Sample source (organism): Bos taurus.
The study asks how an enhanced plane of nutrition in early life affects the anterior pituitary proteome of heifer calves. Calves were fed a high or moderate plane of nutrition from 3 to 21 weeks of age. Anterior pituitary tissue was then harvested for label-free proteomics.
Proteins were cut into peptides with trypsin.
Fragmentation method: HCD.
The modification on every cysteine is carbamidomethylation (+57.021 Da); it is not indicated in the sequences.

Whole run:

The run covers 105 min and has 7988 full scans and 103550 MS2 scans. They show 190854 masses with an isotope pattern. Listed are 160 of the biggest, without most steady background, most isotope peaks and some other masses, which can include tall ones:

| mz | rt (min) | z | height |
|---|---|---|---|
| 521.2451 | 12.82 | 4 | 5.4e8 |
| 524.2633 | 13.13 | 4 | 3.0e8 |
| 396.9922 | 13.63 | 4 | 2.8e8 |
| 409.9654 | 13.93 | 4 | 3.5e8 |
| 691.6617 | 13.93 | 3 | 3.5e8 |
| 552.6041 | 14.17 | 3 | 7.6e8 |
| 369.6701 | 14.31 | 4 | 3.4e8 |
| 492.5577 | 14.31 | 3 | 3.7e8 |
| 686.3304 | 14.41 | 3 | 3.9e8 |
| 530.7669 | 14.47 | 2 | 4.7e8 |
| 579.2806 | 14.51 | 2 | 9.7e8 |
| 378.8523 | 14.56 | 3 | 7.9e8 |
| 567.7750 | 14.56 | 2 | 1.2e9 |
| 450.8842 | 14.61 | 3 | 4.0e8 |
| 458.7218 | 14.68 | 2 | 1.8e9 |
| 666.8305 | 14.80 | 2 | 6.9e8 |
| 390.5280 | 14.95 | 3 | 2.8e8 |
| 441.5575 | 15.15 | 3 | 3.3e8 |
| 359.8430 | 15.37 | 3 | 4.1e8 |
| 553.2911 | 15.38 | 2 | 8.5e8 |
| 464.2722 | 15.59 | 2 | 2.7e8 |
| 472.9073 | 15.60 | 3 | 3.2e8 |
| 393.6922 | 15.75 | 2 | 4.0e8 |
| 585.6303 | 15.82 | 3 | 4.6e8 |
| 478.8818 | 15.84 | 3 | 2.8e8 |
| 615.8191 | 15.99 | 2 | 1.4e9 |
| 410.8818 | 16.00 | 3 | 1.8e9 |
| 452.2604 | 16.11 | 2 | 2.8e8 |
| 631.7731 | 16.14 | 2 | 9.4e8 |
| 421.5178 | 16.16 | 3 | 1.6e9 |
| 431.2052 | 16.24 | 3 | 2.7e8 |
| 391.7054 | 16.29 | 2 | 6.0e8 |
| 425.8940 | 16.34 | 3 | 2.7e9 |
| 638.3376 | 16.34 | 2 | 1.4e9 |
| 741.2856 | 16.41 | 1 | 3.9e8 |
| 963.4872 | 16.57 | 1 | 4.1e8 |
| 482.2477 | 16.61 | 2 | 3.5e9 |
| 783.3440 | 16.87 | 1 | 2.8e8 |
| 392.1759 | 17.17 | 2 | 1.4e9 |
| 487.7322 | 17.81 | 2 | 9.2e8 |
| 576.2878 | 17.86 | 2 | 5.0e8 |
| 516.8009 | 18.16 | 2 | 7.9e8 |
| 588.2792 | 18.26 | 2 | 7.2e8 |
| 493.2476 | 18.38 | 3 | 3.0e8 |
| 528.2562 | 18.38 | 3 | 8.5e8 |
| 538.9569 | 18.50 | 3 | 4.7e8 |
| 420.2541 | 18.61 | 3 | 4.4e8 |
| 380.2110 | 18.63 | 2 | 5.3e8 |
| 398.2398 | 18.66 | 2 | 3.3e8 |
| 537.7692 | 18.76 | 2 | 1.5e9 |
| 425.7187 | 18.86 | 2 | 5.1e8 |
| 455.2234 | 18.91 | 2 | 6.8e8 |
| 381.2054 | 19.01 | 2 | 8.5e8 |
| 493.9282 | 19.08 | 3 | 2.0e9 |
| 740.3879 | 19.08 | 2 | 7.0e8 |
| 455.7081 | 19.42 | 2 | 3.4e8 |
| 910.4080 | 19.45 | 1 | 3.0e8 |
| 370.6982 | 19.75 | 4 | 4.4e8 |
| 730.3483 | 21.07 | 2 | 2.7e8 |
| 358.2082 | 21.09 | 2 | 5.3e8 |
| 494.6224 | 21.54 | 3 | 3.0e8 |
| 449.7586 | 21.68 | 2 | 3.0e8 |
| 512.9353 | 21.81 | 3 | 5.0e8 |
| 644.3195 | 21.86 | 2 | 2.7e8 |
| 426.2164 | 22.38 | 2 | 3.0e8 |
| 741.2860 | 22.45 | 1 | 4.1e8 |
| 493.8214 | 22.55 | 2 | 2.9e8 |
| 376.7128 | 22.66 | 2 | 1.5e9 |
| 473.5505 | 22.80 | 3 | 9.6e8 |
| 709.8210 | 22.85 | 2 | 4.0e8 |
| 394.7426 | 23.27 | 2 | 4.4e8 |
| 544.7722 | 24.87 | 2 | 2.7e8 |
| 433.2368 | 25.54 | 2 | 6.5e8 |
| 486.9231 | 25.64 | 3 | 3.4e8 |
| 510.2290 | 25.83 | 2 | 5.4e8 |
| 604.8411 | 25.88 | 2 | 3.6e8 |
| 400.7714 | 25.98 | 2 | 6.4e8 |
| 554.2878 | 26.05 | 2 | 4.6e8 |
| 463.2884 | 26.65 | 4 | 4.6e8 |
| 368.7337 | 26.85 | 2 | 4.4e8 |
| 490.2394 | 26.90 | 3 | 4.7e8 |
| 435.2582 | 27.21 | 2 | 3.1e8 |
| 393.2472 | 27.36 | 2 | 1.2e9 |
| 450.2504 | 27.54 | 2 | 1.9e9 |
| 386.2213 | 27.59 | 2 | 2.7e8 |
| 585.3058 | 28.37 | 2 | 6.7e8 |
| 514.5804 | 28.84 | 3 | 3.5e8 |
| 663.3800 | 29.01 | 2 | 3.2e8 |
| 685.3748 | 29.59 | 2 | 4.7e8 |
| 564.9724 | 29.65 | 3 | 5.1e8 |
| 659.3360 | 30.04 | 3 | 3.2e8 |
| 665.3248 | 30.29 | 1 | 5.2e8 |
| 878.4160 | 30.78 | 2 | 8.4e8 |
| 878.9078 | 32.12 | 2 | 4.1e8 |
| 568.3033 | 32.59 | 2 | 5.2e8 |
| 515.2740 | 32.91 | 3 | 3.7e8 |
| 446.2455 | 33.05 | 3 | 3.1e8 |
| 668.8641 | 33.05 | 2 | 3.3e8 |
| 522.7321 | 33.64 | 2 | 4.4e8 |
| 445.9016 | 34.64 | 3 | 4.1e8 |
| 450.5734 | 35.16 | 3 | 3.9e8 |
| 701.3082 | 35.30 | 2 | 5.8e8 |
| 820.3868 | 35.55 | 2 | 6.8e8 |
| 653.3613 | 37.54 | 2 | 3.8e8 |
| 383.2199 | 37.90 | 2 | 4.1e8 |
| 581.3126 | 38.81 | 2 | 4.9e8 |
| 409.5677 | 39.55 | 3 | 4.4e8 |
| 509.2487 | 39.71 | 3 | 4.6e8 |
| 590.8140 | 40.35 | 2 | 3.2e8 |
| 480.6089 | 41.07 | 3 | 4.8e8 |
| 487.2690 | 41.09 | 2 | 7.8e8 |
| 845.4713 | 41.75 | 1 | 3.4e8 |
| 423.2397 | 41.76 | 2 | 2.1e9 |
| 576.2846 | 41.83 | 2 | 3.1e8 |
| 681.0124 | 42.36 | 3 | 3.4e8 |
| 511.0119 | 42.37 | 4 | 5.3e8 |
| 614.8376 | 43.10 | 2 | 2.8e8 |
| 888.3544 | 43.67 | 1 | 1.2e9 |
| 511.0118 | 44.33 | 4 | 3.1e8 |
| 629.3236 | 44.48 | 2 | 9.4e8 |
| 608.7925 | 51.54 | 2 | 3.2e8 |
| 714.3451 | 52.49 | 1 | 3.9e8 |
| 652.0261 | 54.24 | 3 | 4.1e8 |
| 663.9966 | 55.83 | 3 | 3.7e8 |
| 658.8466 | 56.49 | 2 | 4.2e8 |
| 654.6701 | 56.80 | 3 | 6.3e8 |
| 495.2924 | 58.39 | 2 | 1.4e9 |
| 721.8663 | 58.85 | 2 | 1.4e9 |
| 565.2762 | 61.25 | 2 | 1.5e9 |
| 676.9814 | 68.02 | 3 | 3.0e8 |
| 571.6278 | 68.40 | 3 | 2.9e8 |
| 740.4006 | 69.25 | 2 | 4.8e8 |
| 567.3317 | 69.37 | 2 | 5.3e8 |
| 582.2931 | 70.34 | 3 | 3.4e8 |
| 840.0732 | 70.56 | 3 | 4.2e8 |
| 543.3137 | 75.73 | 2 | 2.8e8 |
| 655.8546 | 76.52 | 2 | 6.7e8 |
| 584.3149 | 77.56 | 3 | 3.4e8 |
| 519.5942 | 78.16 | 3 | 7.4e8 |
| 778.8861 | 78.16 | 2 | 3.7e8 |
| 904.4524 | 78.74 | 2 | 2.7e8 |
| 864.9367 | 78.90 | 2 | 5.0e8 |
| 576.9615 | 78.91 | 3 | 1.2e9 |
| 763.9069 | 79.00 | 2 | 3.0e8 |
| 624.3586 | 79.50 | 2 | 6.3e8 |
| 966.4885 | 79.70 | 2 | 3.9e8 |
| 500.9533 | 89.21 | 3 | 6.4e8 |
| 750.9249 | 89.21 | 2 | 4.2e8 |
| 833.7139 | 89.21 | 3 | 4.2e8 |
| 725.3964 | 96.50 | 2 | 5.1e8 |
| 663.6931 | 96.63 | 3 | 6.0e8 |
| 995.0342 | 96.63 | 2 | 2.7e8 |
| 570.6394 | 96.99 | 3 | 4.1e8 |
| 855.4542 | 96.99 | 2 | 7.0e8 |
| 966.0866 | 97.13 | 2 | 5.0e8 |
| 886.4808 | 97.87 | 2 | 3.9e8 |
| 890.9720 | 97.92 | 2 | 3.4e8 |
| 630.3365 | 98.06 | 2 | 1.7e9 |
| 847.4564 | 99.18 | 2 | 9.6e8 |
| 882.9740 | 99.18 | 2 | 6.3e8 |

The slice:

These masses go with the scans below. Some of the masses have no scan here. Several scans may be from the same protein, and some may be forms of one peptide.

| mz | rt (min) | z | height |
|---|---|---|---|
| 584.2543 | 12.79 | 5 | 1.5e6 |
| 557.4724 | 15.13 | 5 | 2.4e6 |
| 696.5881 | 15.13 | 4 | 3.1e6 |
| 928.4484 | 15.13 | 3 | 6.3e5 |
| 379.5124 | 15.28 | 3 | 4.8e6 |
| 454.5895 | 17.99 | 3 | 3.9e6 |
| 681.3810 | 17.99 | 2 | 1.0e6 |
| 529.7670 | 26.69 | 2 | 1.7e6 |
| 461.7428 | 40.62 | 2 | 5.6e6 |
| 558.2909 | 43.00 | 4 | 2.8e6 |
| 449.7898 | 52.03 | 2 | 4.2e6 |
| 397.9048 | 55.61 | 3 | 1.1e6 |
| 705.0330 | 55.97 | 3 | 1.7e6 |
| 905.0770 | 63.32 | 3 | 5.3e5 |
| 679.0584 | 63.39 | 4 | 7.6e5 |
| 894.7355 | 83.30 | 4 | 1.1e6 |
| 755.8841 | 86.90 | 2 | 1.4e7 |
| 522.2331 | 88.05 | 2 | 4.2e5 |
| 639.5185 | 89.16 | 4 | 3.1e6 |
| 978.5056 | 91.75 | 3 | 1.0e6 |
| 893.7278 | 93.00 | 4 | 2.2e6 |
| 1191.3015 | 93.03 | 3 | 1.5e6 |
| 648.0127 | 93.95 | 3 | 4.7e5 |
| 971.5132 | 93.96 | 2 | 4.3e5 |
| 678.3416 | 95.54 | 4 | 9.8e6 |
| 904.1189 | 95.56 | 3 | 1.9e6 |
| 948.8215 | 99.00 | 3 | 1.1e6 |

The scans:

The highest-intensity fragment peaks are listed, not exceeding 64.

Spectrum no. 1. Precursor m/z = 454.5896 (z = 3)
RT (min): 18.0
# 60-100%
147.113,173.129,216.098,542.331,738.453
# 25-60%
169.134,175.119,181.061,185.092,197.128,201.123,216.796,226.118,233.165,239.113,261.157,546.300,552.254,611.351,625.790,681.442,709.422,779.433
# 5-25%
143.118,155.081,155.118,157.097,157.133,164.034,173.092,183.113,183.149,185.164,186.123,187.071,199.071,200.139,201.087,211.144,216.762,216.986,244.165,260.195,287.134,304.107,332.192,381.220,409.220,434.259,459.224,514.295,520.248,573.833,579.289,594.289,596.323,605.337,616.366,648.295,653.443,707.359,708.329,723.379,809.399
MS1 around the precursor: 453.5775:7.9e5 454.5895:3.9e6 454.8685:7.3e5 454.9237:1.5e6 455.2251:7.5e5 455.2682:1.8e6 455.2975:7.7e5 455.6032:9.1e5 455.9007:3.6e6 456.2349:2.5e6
Peak identities: {"y1": 147.113, "b2-NH3": 199.071, "b2": 216.098, "y2": 261.157, "b3": 287.134, "y3": 332.192, "internal AVTH": 409.220, "y5": 542.331, "y11^2": 573.833, "y7": 738.453}
First choice: SQAVTHPVPLANK (confident)
Protein: YLP motif-containing protein 1 (YLPM1, E1BGC5)

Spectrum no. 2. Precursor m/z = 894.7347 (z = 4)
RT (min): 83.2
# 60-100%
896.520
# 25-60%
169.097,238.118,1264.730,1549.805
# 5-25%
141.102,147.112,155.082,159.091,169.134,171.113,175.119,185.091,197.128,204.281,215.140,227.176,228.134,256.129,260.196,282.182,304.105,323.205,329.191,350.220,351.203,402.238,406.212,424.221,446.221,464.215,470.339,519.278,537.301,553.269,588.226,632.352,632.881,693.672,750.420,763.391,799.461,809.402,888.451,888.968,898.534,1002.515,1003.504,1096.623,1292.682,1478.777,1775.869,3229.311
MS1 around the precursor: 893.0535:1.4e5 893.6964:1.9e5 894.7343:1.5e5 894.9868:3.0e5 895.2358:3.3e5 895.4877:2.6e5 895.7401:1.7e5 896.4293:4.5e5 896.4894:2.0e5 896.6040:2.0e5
Peak identities: {"y1": 147.112, "immonium W": 159.091, "internal PGT-H2O": 238.118, "internal PGT": 256.129, "y2": 260.196, "internal PAL": 282.182, "b3": 350.220, "y4": 470.339, "internal PGTPAL": 537.301, "y7": 799.461, "b15^2": 888.451, "y8": 896.520, "y10": 1096.623, "y12": 1264.730, "b11": 1292.682, "b12": 1478.777, "b13": 1549.805}
First choice: LVHTLDDRTQLWAPEPGTPALPASLPSQNPILK (fairly confident)
Protein: Serrate RNA effector molecule homolog (SRRT, A4IFB1)

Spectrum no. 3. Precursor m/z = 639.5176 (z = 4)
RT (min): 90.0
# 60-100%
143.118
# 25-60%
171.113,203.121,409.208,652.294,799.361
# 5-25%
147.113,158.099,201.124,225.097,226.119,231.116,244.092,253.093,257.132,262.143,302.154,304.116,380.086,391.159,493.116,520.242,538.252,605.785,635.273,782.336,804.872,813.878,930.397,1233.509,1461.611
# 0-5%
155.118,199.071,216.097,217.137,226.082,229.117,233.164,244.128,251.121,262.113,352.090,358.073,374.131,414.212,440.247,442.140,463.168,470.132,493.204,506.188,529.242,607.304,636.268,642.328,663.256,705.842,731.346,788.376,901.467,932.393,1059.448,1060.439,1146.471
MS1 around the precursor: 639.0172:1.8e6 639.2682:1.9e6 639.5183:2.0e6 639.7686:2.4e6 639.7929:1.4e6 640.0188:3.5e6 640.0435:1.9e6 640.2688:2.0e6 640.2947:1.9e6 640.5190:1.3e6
Peak identities: nothing assigned
First choice: unassigned

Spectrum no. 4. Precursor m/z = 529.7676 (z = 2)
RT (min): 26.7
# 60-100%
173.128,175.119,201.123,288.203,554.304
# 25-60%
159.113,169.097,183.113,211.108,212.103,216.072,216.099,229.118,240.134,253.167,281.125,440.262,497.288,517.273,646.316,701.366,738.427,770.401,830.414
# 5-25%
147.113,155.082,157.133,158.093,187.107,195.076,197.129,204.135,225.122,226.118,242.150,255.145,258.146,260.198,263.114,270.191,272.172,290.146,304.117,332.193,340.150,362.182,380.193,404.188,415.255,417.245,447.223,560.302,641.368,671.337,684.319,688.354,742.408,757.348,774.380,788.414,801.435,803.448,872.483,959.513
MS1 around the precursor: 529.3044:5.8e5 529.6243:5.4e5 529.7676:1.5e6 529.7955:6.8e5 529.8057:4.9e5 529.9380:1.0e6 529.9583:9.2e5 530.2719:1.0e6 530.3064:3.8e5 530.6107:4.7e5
Peak identities: {"y1-NH3": 158.093, "y1": 175.119, "a2": 201.123, "b2-H2O": 211.108, "internal GGP": 212.103, "internal GPA": 226.118, "b2": 229.118, "y2-NH3": 255.145, "y2": 272.172, "b3-H2O": 340.150, "y4": 440.262, "y5": 497.288, "y6": 554.304, "y7": 701.366, "y8": 830.414}
First choice: EVEFGGPAPR (confident)
Protein: YLP motif-containing protein 1 (YLPM1, E1BGC5)

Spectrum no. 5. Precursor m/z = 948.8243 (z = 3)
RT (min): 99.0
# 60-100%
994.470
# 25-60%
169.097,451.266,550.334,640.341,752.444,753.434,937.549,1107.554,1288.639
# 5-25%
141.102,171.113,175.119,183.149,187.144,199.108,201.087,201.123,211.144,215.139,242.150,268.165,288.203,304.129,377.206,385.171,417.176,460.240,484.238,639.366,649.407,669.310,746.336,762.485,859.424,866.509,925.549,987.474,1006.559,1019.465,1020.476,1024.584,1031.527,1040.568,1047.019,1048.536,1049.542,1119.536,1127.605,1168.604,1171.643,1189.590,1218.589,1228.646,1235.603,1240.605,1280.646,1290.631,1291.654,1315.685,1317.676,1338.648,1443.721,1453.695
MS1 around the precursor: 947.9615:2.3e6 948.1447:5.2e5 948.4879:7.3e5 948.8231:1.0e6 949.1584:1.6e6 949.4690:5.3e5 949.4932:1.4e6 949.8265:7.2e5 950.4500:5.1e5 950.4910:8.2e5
Peak identities: {"y1": 175.119, "internal PVA": 268.165, "y2": 288.203, "y3": 451.266, "y4": 550.334, "b6": 640.341, "y5": 649.407, "b7": 753.434, "y6": 762.485, "b8": 866.509, "y7": 925.549, "b9": 937.549, "b10-H2O": 1006.559, "b10": 1024.584, "y8": 1040.568, "y9": 1127.605, "b11": 1171.643, "y10": 1228.646, "y11": 1315.685}
First choice: RTPVADLLASFNDQSTSDYLVVYLR selected as M+1 (confident)
Protein: Ubiquitin thioesterase (OTUB1, Q3T0Y1)

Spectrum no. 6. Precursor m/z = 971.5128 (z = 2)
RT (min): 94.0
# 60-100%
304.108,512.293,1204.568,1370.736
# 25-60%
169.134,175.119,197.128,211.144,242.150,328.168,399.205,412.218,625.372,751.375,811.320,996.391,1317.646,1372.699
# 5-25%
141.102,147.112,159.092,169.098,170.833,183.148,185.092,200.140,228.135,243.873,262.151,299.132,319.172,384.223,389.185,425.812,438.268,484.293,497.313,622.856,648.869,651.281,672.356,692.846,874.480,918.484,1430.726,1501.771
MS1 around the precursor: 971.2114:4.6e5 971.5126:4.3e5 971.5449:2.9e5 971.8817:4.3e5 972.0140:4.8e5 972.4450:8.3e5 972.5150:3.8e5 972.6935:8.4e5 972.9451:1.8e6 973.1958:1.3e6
Peak identities: {"immonium W": 159.092, "y1": 175.119, "a2": 183.148, "b2": 211.144, "y2": 262.151, "internal PVM": 328.168, "internal PVMA": 399.205, "a5": 484.293, "b5": 512.293, "b6": 625.372, "y8": 918.484, "y11": 1204.568, "y12": 1317.646, "y13": 1430.726, "y14": 1501.771}
First choice: IPVMALIGNDAGWTQISR (fairly confident)
Protein: 2-hydroxyacyl-CoA lyase 2 (ILVBL, A6QQT9)
Probably co-isolated: SPNIIFADADLDYAVEQAHQGVFFNQGQCCTAGSR (4+, m/z 972.44): b2 185.092, b3 299.132, y3 319.172, b4 412.218, y7 811.320, y9 996.391

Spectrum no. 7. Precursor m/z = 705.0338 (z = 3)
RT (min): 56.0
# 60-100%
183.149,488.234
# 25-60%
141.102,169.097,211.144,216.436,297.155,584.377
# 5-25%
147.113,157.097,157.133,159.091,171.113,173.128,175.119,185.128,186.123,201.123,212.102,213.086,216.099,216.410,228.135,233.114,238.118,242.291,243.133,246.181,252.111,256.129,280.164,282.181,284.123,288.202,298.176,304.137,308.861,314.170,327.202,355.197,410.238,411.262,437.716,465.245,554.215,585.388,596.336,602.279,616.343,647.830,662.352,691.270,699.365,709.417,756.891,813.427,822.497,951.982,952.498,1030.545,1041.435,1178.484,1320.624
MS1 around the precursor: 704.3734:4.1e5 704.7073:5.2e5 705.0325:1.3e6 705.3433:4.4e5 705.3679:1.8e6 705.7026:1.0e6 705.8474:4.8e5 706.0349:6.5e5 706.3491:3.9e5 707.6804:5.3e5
Peak identities: {"a2": 183.149, "b2": 211.144, "y2": 233.114, "internal PTG-H2O": 238.118, "internal PTG": 256.129, "b3": 282.181, "internal PAQ": 297.155, "internal PTGV": 355.197, "b4": 410.238, "y5": 488.234, "b6": 596.336, "y6": 602.279, "precursor-NH3^3": 699.365, "b7": 709.417, "b15^2": 813.427, "b8": 822.497, "y18^2": 951.982, "y10": 1041.435, "y11": 1178.484}
First choice: IPAQSVILLHACAHNPTGVD (confident)
Protein: Aspartate aminotransferase, mitochondrial (GOT2, P12344)

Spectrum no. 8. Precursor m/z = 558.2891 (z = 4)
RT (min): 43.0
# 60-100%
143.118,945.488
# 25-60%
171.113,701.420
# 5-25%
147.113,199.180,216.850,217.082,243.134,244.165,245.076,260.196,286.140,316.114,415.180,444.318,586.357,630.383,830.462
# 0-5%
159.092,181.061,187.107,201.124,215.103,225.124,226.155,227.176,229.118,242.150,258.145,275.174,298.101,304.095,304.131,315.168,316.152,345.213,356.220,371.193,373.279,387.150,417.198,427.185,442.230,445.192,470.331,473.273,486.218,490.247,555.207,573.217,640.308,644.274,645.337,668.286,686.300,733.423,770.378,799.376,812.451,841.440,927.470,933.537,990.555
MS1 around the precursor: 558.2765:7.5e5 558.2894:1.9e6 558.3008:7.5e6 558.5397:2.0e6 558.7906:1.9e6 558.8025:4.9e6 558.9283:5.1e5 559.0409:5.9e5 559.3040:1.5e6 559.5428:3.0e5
Peak identities: nothing assigned
First choice: unknown
Part of the spectrum fits: AVDEAADALLK (2+, m/z 558.30): y1 147.113, b2 171.113, y2 260.196, b3 286.140, y3 373.279, b4 415.180, y4 444.318, b5 486.218, y6 630.383, y7 701.420, y8 830.462, y9 945.488

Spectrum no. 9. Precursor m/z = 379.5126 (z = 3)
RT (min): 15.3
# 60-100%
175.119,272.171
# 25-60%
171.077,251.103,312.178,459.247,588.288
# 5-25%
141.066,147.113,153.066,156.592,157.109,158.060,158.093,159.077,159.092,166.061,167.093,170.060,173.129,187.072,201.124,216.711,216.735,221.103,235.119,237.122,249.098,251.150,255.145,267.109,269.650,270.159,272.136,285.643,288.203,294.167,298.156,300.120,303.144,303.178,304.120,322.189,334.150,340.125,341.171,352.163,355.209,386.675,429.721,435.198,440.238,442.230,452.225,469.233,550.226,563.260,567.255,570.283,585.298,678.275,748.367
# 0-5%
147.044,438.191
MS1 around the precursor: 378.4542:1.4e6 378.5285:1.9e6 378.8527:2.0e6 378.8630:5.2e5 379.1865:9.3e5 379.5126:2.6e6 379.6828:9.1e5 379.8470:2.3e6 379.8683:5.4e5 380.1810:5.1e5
Peak identities: {"y2^2": 156.592, "y1-H2O": 157.109, "y1-NH3": 158.093, "y1": 175.119, "a2": 251.103, "y4-NH3^2": 285.643, "y2-H2O": 294.167, "y2": 312.178, "y7^3": 341.171, "y6^2": 429.721, "b3": 435.198, "y3": 459.247, "b4": 550.226, "internal YRDQ": 563.260, "y4-NH3": 570.283}
First choice: DYRDQFHR (confident)
Protein: Protein disulfide-isomerase TMX3 (TMX3, A0AAF6DLF6)

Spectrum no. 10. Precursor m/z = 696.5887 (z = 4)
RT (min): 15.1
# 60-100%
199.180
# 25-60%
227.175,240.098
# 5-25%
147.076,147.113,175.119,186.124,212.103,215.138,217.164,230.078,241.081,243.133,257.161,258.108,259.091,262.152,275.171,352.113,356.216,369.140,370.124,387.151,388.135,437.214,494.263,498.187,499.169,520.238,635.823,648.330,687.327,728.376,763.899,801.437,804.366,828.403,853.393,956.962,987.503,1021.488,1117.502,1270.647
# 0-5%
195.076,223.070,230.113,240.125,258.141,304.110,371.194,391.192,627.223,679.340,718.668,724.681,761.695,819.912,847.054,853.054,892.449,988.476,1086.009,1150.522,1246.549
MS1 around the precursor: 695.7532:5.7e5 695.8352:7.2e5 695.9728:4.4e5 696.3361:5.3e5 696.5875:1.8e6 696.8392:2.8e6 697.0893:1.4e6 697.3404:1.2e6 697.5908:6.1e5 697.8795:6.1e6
Peak identities: {"y1": 175.119, "internal GK": 186.124, "a2": 199.180, "internal PN": 212.103, "internal LE-CO": 215.138, "b2": 227.175, "internal EQ-CO": 230.113, "internal EQ-H2O": 240.098, "internal EE-H2O": 241.081, "internal LE": 243.133, "internal AGK": 257.161, "internal EQ": 258.108, "internal EE": 259.091, "y2": 262.152, "b3": 356.216, "internal EQE-H2O": 369.140, "internal EEE-H2O": 370.124, "internal LEQ": 371.194, "internal EQE": 387.151, "internal EEE": 388.135, "y3": 391.192, "y8^2": 494.263, "y4": 520.238, "y11^2": 635.823, "y5": 648.330, "y13^2": 728.376, "y14^2": 763.899, "y22^3": 853.054, "b7-H2O": 853.393, "y16^2": 892.449, "y17^2": 956.962, "y8": 987.503, "y18^2": 1021.488, "y19^2": 1086.009, "y20^2": 1150.522, "y11": 1270.647}
First choice: ILEQEEEEEQAGKPGEPNKKEESR (confident)
Protein: Serrate RNA effector molecule homolog (SRRT, A4IFB1)

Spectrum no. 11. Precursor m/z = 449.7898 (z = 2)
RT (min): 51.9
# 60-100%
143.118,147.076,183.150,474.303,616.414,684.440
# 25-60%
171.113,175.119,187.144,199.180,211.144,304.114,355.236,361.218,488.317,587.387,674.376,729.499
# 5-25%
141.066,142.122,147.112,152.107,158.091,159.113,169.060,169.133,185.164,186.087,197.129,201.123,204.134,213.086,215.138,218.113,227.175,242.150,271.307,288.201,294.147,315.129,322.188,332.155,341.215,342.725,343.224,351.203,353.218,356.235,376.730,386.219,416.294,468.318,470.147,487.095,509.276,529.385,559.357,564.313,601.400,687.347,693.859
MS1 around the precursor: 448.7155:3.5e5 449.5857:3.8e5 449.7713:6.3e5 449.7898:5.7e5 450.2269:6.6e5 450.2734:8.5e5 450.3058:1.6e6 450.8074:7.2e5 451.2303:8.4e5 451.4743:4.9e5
Peak identities: {"y1-NH3": 158.091, "y1": 175.119, "a2": 187.144, "b2-H2O": 197.129, "b2": 215.138, "y6^2": 342.725, "y3": 361.218, "y4": 474.303, "y5": 587.387, "y6": 684.440}
First choice: LTPLLSVR (leaning)
Protein: Serrate RNA effector molecule homolog (SRRT, A4IFB1), if the peptide is right

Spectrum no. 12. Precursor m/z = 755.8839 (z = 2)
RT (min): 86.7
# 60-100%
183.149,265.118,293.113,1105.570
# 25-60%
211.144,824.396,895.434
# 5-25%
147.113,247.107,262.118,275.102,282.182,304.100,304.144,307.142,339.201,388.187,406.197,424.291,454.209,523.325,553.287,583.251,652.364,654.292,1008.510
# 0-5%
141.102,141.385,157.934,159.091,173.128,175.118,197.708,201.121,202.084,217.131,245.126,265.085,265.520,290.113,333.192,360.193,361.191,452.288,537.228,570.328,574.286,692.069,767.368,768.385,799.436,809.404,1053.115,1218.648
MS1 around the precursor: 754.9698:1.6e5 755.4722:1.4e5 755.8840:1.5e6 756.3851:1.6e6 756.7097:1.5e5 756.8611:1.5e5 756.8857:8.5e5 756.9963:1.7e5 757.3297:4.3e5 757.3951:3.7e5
Peak identities: {"y1": 147.113, "internal LP-CO": 183.149, "internal LP": 211.144, "a2": 265.118, "b2-H2O": 275.102, "internal PIA": 282.182, "y2-NH3": 290.113, "b2": 293.113, "y2": 307.142, "internal PIAG": 339.201, "b3-H2O": 388.187, "b3": 406.197, "internal PIAGL": 452.288, "y3": 454.209, "internal PIAGLA": 523.325, "y10^2": 553.287, "y4": 583.251, "y5": 654.292, "y6": 767.368, "y7": 824.396, "y8": 895.434, "y9": 1008.510, "y10": 1105.570, "y11": 1218.648}
First choice: EYLPIAGLAEFCK (confident)
Protein: Aspartate aminotransferase, mitochondrial (GOT2, P12344)

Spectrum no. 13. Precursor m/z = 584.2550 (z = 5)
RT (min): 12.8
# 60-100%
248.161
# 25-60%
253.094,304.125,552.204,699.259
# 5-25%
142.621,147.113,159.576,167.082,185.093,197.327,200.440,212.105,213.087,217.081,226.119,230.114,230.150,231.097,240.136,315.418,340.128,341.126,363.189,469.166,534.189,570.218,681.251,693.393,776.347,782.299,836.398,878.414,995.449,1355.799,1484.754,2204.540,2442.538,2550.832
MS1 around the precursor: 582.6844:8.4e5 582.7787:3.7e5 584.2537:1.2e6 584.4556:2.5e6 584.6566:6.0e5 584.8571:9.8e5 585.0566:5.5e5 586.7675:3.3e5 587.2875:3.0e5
Peak identities: {"y1": 147.113, "internal TQ-H2O": 212.105, "internal ET-H2O": 213.087, "internal SE": 217.081, "internal TQ": 230.114, "y2-H2O": 230.150, "internal ET": 231.097, "y2": 248.161, "b2": 253.094, "b3": 340.128, "b6-H2O^2": 341.126, "y3": 363.189, "b4": 469.166, "b5-H2O": 552.204, "b5": 570.218, "b6-H2O": 681.251, "b6": 699.259, "b7-H2O": 782.299, "y7": 878.414, "y16^2": 995.449}
First choice: DHSETETQTEEHTEQEKEEEKDTK (fairly confident)
Protein: Optineurin (OPTN, Q3ZC32)

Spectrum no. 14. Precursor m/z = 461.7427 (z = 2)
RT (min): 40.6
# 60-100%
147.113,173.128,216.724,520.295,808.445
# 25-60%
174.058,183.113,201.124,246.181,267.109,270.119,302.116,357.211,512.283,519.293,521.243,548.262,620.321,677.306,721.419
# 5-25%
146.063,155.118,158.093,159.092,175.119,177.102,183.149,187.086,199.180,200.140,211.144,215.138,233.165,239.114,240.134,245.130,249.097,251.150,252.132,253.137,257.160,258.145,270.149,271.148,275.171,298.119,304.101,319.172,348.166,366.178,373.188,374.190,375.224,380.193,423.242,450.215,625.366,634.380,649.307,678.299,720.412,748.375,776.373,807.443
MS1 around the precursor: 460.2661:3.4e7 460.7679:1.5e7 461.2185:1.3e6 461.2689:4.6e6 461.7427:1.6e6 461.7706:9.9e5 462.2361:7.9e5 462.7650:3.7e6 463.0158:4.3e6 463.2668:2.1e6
Peak identities: {"y1": 147.113, "immonium W": 159.092, "y2": 246.181, "b2": 298.119, "internal HEV-H2O": 348.166, "y3-H2O": 357.211, "internal HEV": 366.178, "y3": 375.224, "internal LHE": 380.193, "y4": 512.283, "b4": 548.262, "y5": 625.366, "a5": 649.307, "b5": 677.306, "a6": 748.375, "b6": 776.373}
First choice: (pyro)-QWLHEVK (confident)
Protein: Aspartate aminotransferase, mitochondrial (GOT2, P12344)

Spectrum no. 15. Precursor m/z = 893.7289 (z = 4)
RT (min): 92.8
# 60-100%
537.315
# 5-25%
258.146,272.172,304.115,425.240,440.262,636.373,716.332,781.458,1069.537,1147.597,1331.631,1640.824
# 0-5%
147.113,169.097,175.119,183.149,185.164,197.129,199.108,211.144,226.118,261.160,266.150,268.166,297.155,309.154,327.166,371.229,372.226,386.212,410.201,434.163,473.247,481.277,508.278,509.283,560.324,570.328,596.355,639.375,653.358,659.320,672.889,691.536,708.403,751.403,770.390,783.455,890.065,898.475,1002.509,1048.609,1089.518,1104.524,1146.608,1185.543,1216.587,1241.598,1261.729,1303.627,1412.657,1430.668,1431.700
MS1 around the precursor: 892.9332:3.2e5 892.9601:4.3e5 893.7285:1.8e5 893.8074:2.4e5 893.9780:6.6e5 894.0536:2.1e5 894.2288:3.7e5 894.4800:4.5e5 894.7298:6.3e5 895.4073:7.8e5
Peak identities: {"internal PA": 169.097, "y1": 175.119, "internal PL-CO": 183.149, "internal PV": 197.129, "internal TP": 199.108, "internal PL": 211.144, "internal PPA": 266.150, "b6-NH3^2": 268.166, "y2": 272.172, "internal SAAP": 327.166, "internal PLVD": 425.240, "internal DFGN": 434.163, "y4": 440.262, "internal PVAAAA": 481.277, "y5": 537.315, "b13^2": 560.324, "y6": 636.373, "b7": 639.375, "b16-H2O^2": 672.889, "b17-H2O^2": 708.403, "b9": 781.458, "y7": 783.455, "y8": 898.475, "b12": 1048.609, "y10": 1069.537, "y23-NH3^2": 1147.597, "y11": 1216.587, "b15": 1261.729, "y12": 1331.631, "y15": 1640.824}
First choice: KPAAALSAAPVAAAATAATPASAPLVDFGNDFVPPAPR (fairly confident)
Protein: Reticulon (RTN4, F1N405)

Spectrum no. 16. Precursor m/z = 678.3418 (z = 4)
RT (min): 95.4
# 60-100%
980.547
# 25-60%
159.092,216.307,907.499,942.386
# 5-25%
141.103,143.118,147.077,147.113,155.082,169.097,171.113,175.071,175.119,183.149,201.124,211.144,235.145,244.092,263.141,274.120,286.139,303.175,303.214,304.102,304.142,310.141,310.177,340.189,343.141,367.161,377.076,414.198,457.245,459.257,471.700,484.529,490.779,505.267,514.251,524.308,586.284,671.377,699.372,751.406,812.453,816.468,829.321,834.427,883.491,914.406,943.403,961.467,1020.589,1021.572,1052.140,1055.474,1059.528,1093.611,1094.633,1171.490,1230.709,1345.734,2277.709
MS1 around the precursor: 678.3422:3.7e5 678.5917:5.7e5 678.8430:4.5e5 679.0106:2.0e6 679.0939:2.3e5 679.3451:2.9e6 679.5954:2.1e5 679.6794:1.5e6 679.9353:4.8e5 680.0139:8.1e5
Peak identities: {"a2": 147.077, "immonium W": 159.092, "b2": 175.071, "y1": 175.119, "y8^3": 303.175, "y2": 303.214, "internal PPD": 310.141, "b3-H2O": 343.141, "internal GPPD": 367.161, "y6": 751.406, "y8": 907.499, "y9": 1020.589, "b10": 1171.490, "y11": 1230.709, "y12": 1345.734}
First choice: SSWWAHVEMGPPDPILGVTEAFKR (fairly confident)
Protein: Aspartate aminotransferase, mitochondrial (GOT2, P12344)

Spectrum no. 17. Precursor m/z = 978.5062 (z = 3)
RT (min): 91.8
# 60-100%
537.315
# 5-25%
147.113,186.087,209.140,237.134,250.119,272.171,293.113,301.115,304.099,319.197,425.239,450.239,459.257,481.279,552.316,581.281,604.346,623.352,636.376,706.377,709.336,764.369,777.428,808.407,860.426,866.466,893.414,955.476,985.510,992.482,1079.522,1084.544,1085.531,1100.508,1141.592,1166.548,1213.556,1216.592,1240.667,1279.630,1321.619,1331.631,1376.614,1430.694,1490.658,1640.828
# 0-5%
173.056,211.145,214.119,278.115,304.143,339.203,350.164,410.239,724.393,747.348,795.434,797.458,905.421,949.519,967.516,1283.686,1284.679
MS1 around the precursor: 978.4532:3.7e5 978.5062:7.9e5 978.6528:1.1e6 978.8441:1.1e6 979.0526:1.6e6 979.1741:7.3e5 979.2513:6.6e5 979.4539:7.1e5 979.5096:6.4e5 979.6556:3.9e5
Relative to scan 15, this peptide measures about 638.39 Da lighter. Recurring here: that scan's y2, y5, y6, y11, y12 and y15. Moved by the same mass: scan 15's b15 to 623.352 (b8 here).
Peak identities: {"internal AAA": 214.119, "y2": 272.171, "b4": 339.203, "b5": 410.239, "internal PLVD": 425.239, "b6": 481.279, "y5": 537.315, "b7": 552.316, "b8": 623.352, "y6": 636.376, "b9-H2O": 706.377, "b9": 724.393, "b10-H2O": 777.428, "b10": 795.434, "b11": 866.466, "b12-H2O": 949.519, "b12": 967.516, "y11": 1216.592, "y12": 1331.631, "y13": 1430.694, "y15": 1640.828}
First choice: AAPVAAAATAATPASAPLVDFGNDFVPPAPR (confident)
Protein: Reticulon (RTN4, F1N405)

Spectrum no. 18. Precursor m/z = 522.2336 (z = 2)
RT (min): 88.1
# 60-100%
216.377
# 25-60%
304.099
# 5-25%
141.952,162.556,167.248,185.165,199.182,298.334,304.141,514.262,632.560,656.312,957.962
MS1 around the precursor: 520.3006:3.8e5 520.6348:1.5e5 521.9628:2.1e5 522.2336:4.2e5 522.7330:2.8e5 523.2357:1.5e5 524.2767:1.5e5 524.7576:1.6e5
Peak identities: {"y5": 656.312}
First choice: NSWSCVYK (tentative)
Protein: Muskelin (MKLN1, A0AAA9T8F2), if the peptide is right

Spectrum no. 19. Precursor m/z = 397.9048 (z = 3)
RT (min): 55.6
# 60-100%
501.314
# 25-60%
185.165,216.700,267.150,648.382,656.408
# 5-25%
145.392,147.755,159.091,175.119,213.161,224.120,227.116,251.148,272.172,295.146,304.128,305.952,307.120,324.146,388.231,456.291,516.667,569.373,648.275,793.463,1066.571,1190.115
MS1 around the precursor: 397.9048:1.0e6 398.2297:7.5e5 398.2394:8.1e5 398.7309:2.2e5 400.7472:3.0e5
Peak identities: {"immonium W": 159.091, "y1": 175.119, "a2": 185.165, "b2": 213.161, "y2": 272.172, "y7-H2O^2": 388.231, "y4": 456.291, "y5": 569.373, "y6": 656.408, "y7": 793.463}
First choice: IVWHSLALPR (confident)
Protein: BBSome complex member BBS5 (BBS5, A0AAF6DLZ6)

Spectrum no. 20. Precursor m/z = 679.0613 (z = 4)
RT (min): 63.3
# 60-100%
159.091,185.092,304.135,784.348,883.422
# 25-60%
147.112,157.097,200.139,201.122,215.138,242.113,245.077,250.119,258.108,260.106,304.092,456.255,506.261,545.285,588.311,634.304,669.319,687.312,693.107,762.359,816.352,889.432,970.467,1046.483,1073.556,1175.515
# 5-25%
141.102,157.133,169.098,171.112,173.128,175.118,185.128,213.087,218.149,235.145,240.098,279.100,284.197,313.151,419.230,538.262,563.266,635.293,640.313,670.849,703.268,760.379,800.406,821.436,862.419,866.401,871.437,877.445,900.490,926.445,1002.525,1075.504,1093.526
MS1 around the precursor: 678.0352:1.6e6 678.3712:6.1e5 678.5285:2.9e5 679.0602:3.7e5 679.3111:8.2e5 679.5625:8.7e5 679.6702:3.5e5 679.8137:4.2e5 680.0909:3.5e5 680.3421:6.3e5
Peak identities: {"y1": 147.112, "immonium W": 159.091, "y2-H2O": 200.139, "y2-NH3": 201.122, "y2": 218.149, "y4": 419.230, "y5": 506.261, "b11-H2O^2": 538.262, "b12^2": 640.313, "y6": 669.319, "y7": 784.348, "y8-NH3": 866.401, "y8": 883.422, "y9": 1046.483, "b11-H2O": 1075.504, "b11": 1093.526, "y10": 1175.515}
First choice: HGKPTDSTPATWMQEYVDYSNSAK (fairly confident)
Protein: H/ACA ribonucleoprotein complex subunit DKC1 (DKC1, A7YWH5)

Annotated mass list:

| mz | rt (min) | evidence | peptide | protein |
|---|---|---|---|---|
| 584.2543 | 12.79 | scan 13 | DHSETETQTEEHTEQEKEEEKDTK | OPTN |
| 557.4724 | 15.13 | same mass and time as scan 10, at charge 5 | ILEQEEEEEQAGKPGEPNKKEESR | SRRT |
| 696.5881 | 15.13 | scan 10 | ILEQEEEEEQAGKPGEPNKKEESR | SRRT |
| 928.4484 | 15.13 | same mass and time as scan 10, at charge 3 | ILEQEEEEEQAGKPGEPNKKEESR | SRRT |
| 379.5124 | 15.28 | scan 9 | DYRDQFHR | TMX3 |
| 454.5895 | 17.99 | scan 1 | SQAVTHPVPLANK | YLPM1 |
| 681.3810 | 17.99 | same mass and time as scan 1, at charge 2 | SQAVTHPVPLANK | YLPM1 |
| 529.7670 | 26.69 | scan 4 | EVEFGGPAPR | YLPM1 |
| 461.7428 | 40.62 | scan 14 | (pyro)-QWLHEVK | GOT2 |
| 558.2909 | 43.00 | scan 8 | unknown | - |
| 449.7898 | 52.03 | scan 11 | LTPLLSVR (uncertain) | SRRT, if the peptide is right |
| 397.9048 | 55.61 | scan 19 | IVWHSLALPR | BBS5 |
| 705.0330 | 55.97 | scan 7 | IPAQSVILLHACAHNPTGVD | GOT2 |
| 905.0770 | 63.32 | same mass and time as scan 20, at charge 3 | HGKPTDSTPATWMQEYVDYSNSAK | DKC1 |
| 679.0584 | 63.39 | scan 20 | HGKPTDSTPATWMQEYVDYSNSAK | DKC1 |
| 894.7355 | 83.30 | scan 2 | LVHTLDDRTQLWAPEPGTPALPASLPSQNPILK | SRRT |
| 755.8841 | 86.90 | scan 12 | EYLPIAGLAEFCK | GOT2 |
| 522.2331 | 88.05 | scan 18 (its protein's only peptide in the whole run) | NSWSCVYK (uncertain) | MKLN1, if the peptide is right (rests on one peptide) |
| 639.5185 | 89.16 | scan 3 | unknown | - |
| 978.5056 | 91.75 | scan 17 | AAPVAAAATAATPASAPLVDFGNDFVPPAPR | RTN4 |
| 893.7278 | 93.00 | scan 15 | KPAAALSAAPVAAAATAATPASAPLVDFGNDFVPPAPR | RTN4 |
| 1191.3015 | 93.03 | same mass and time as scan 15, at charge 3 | KPAAALSAAPVAAAATAATPASAPLVDFGNDFVPPAPR | RTN4 |
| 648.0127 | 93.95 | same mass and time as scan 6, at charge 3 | IPVMALIGNDAGWTQISR | ILVBL |
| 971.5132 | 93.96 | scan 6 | IPVMALIGNDAGWTQISR | ILVBL |
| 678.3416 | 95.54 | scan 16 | SSWWAHVEMGPPDPILGVTEAFKR | GOT2 |
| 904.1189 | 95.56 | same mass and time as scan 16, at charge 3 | SSWWAHVEMGPPDPILGVTEAFKR | GOT2 |
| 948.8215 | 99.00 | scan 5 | RTPVADLLASFNDQSTSDYLVVYLR selected as M+1 | OTUB1 |

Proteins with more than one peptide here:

- Scans 1 and 4: 2 peptides of YLP motif-containing protein 1 (YLPM1, E1BGC5). These scans cover residues 937-949 and 1857-1866 of its 2145 residues.
- Scans 2 and 10: 2 peptides of Serrate RNA effector molecule homolog (SRRT, A4IFB1). These scans cover residues 267-290 and 527-559 of its 876 residues. Scan 11 may belong here too.
- Scans 7, 12, 14 and 16: 4 peptides of Aspartate aminotransferase, mitochondrial (GOT2, P12344). These scans cover residues 30-53, 95-107, 201-220 and 339-345 of its 430 residues.
- Scans 15 and 17: 2 peptides of Reticulon (RTN4, F1N405). These scans cover residues 60-97 of its 1230 residues.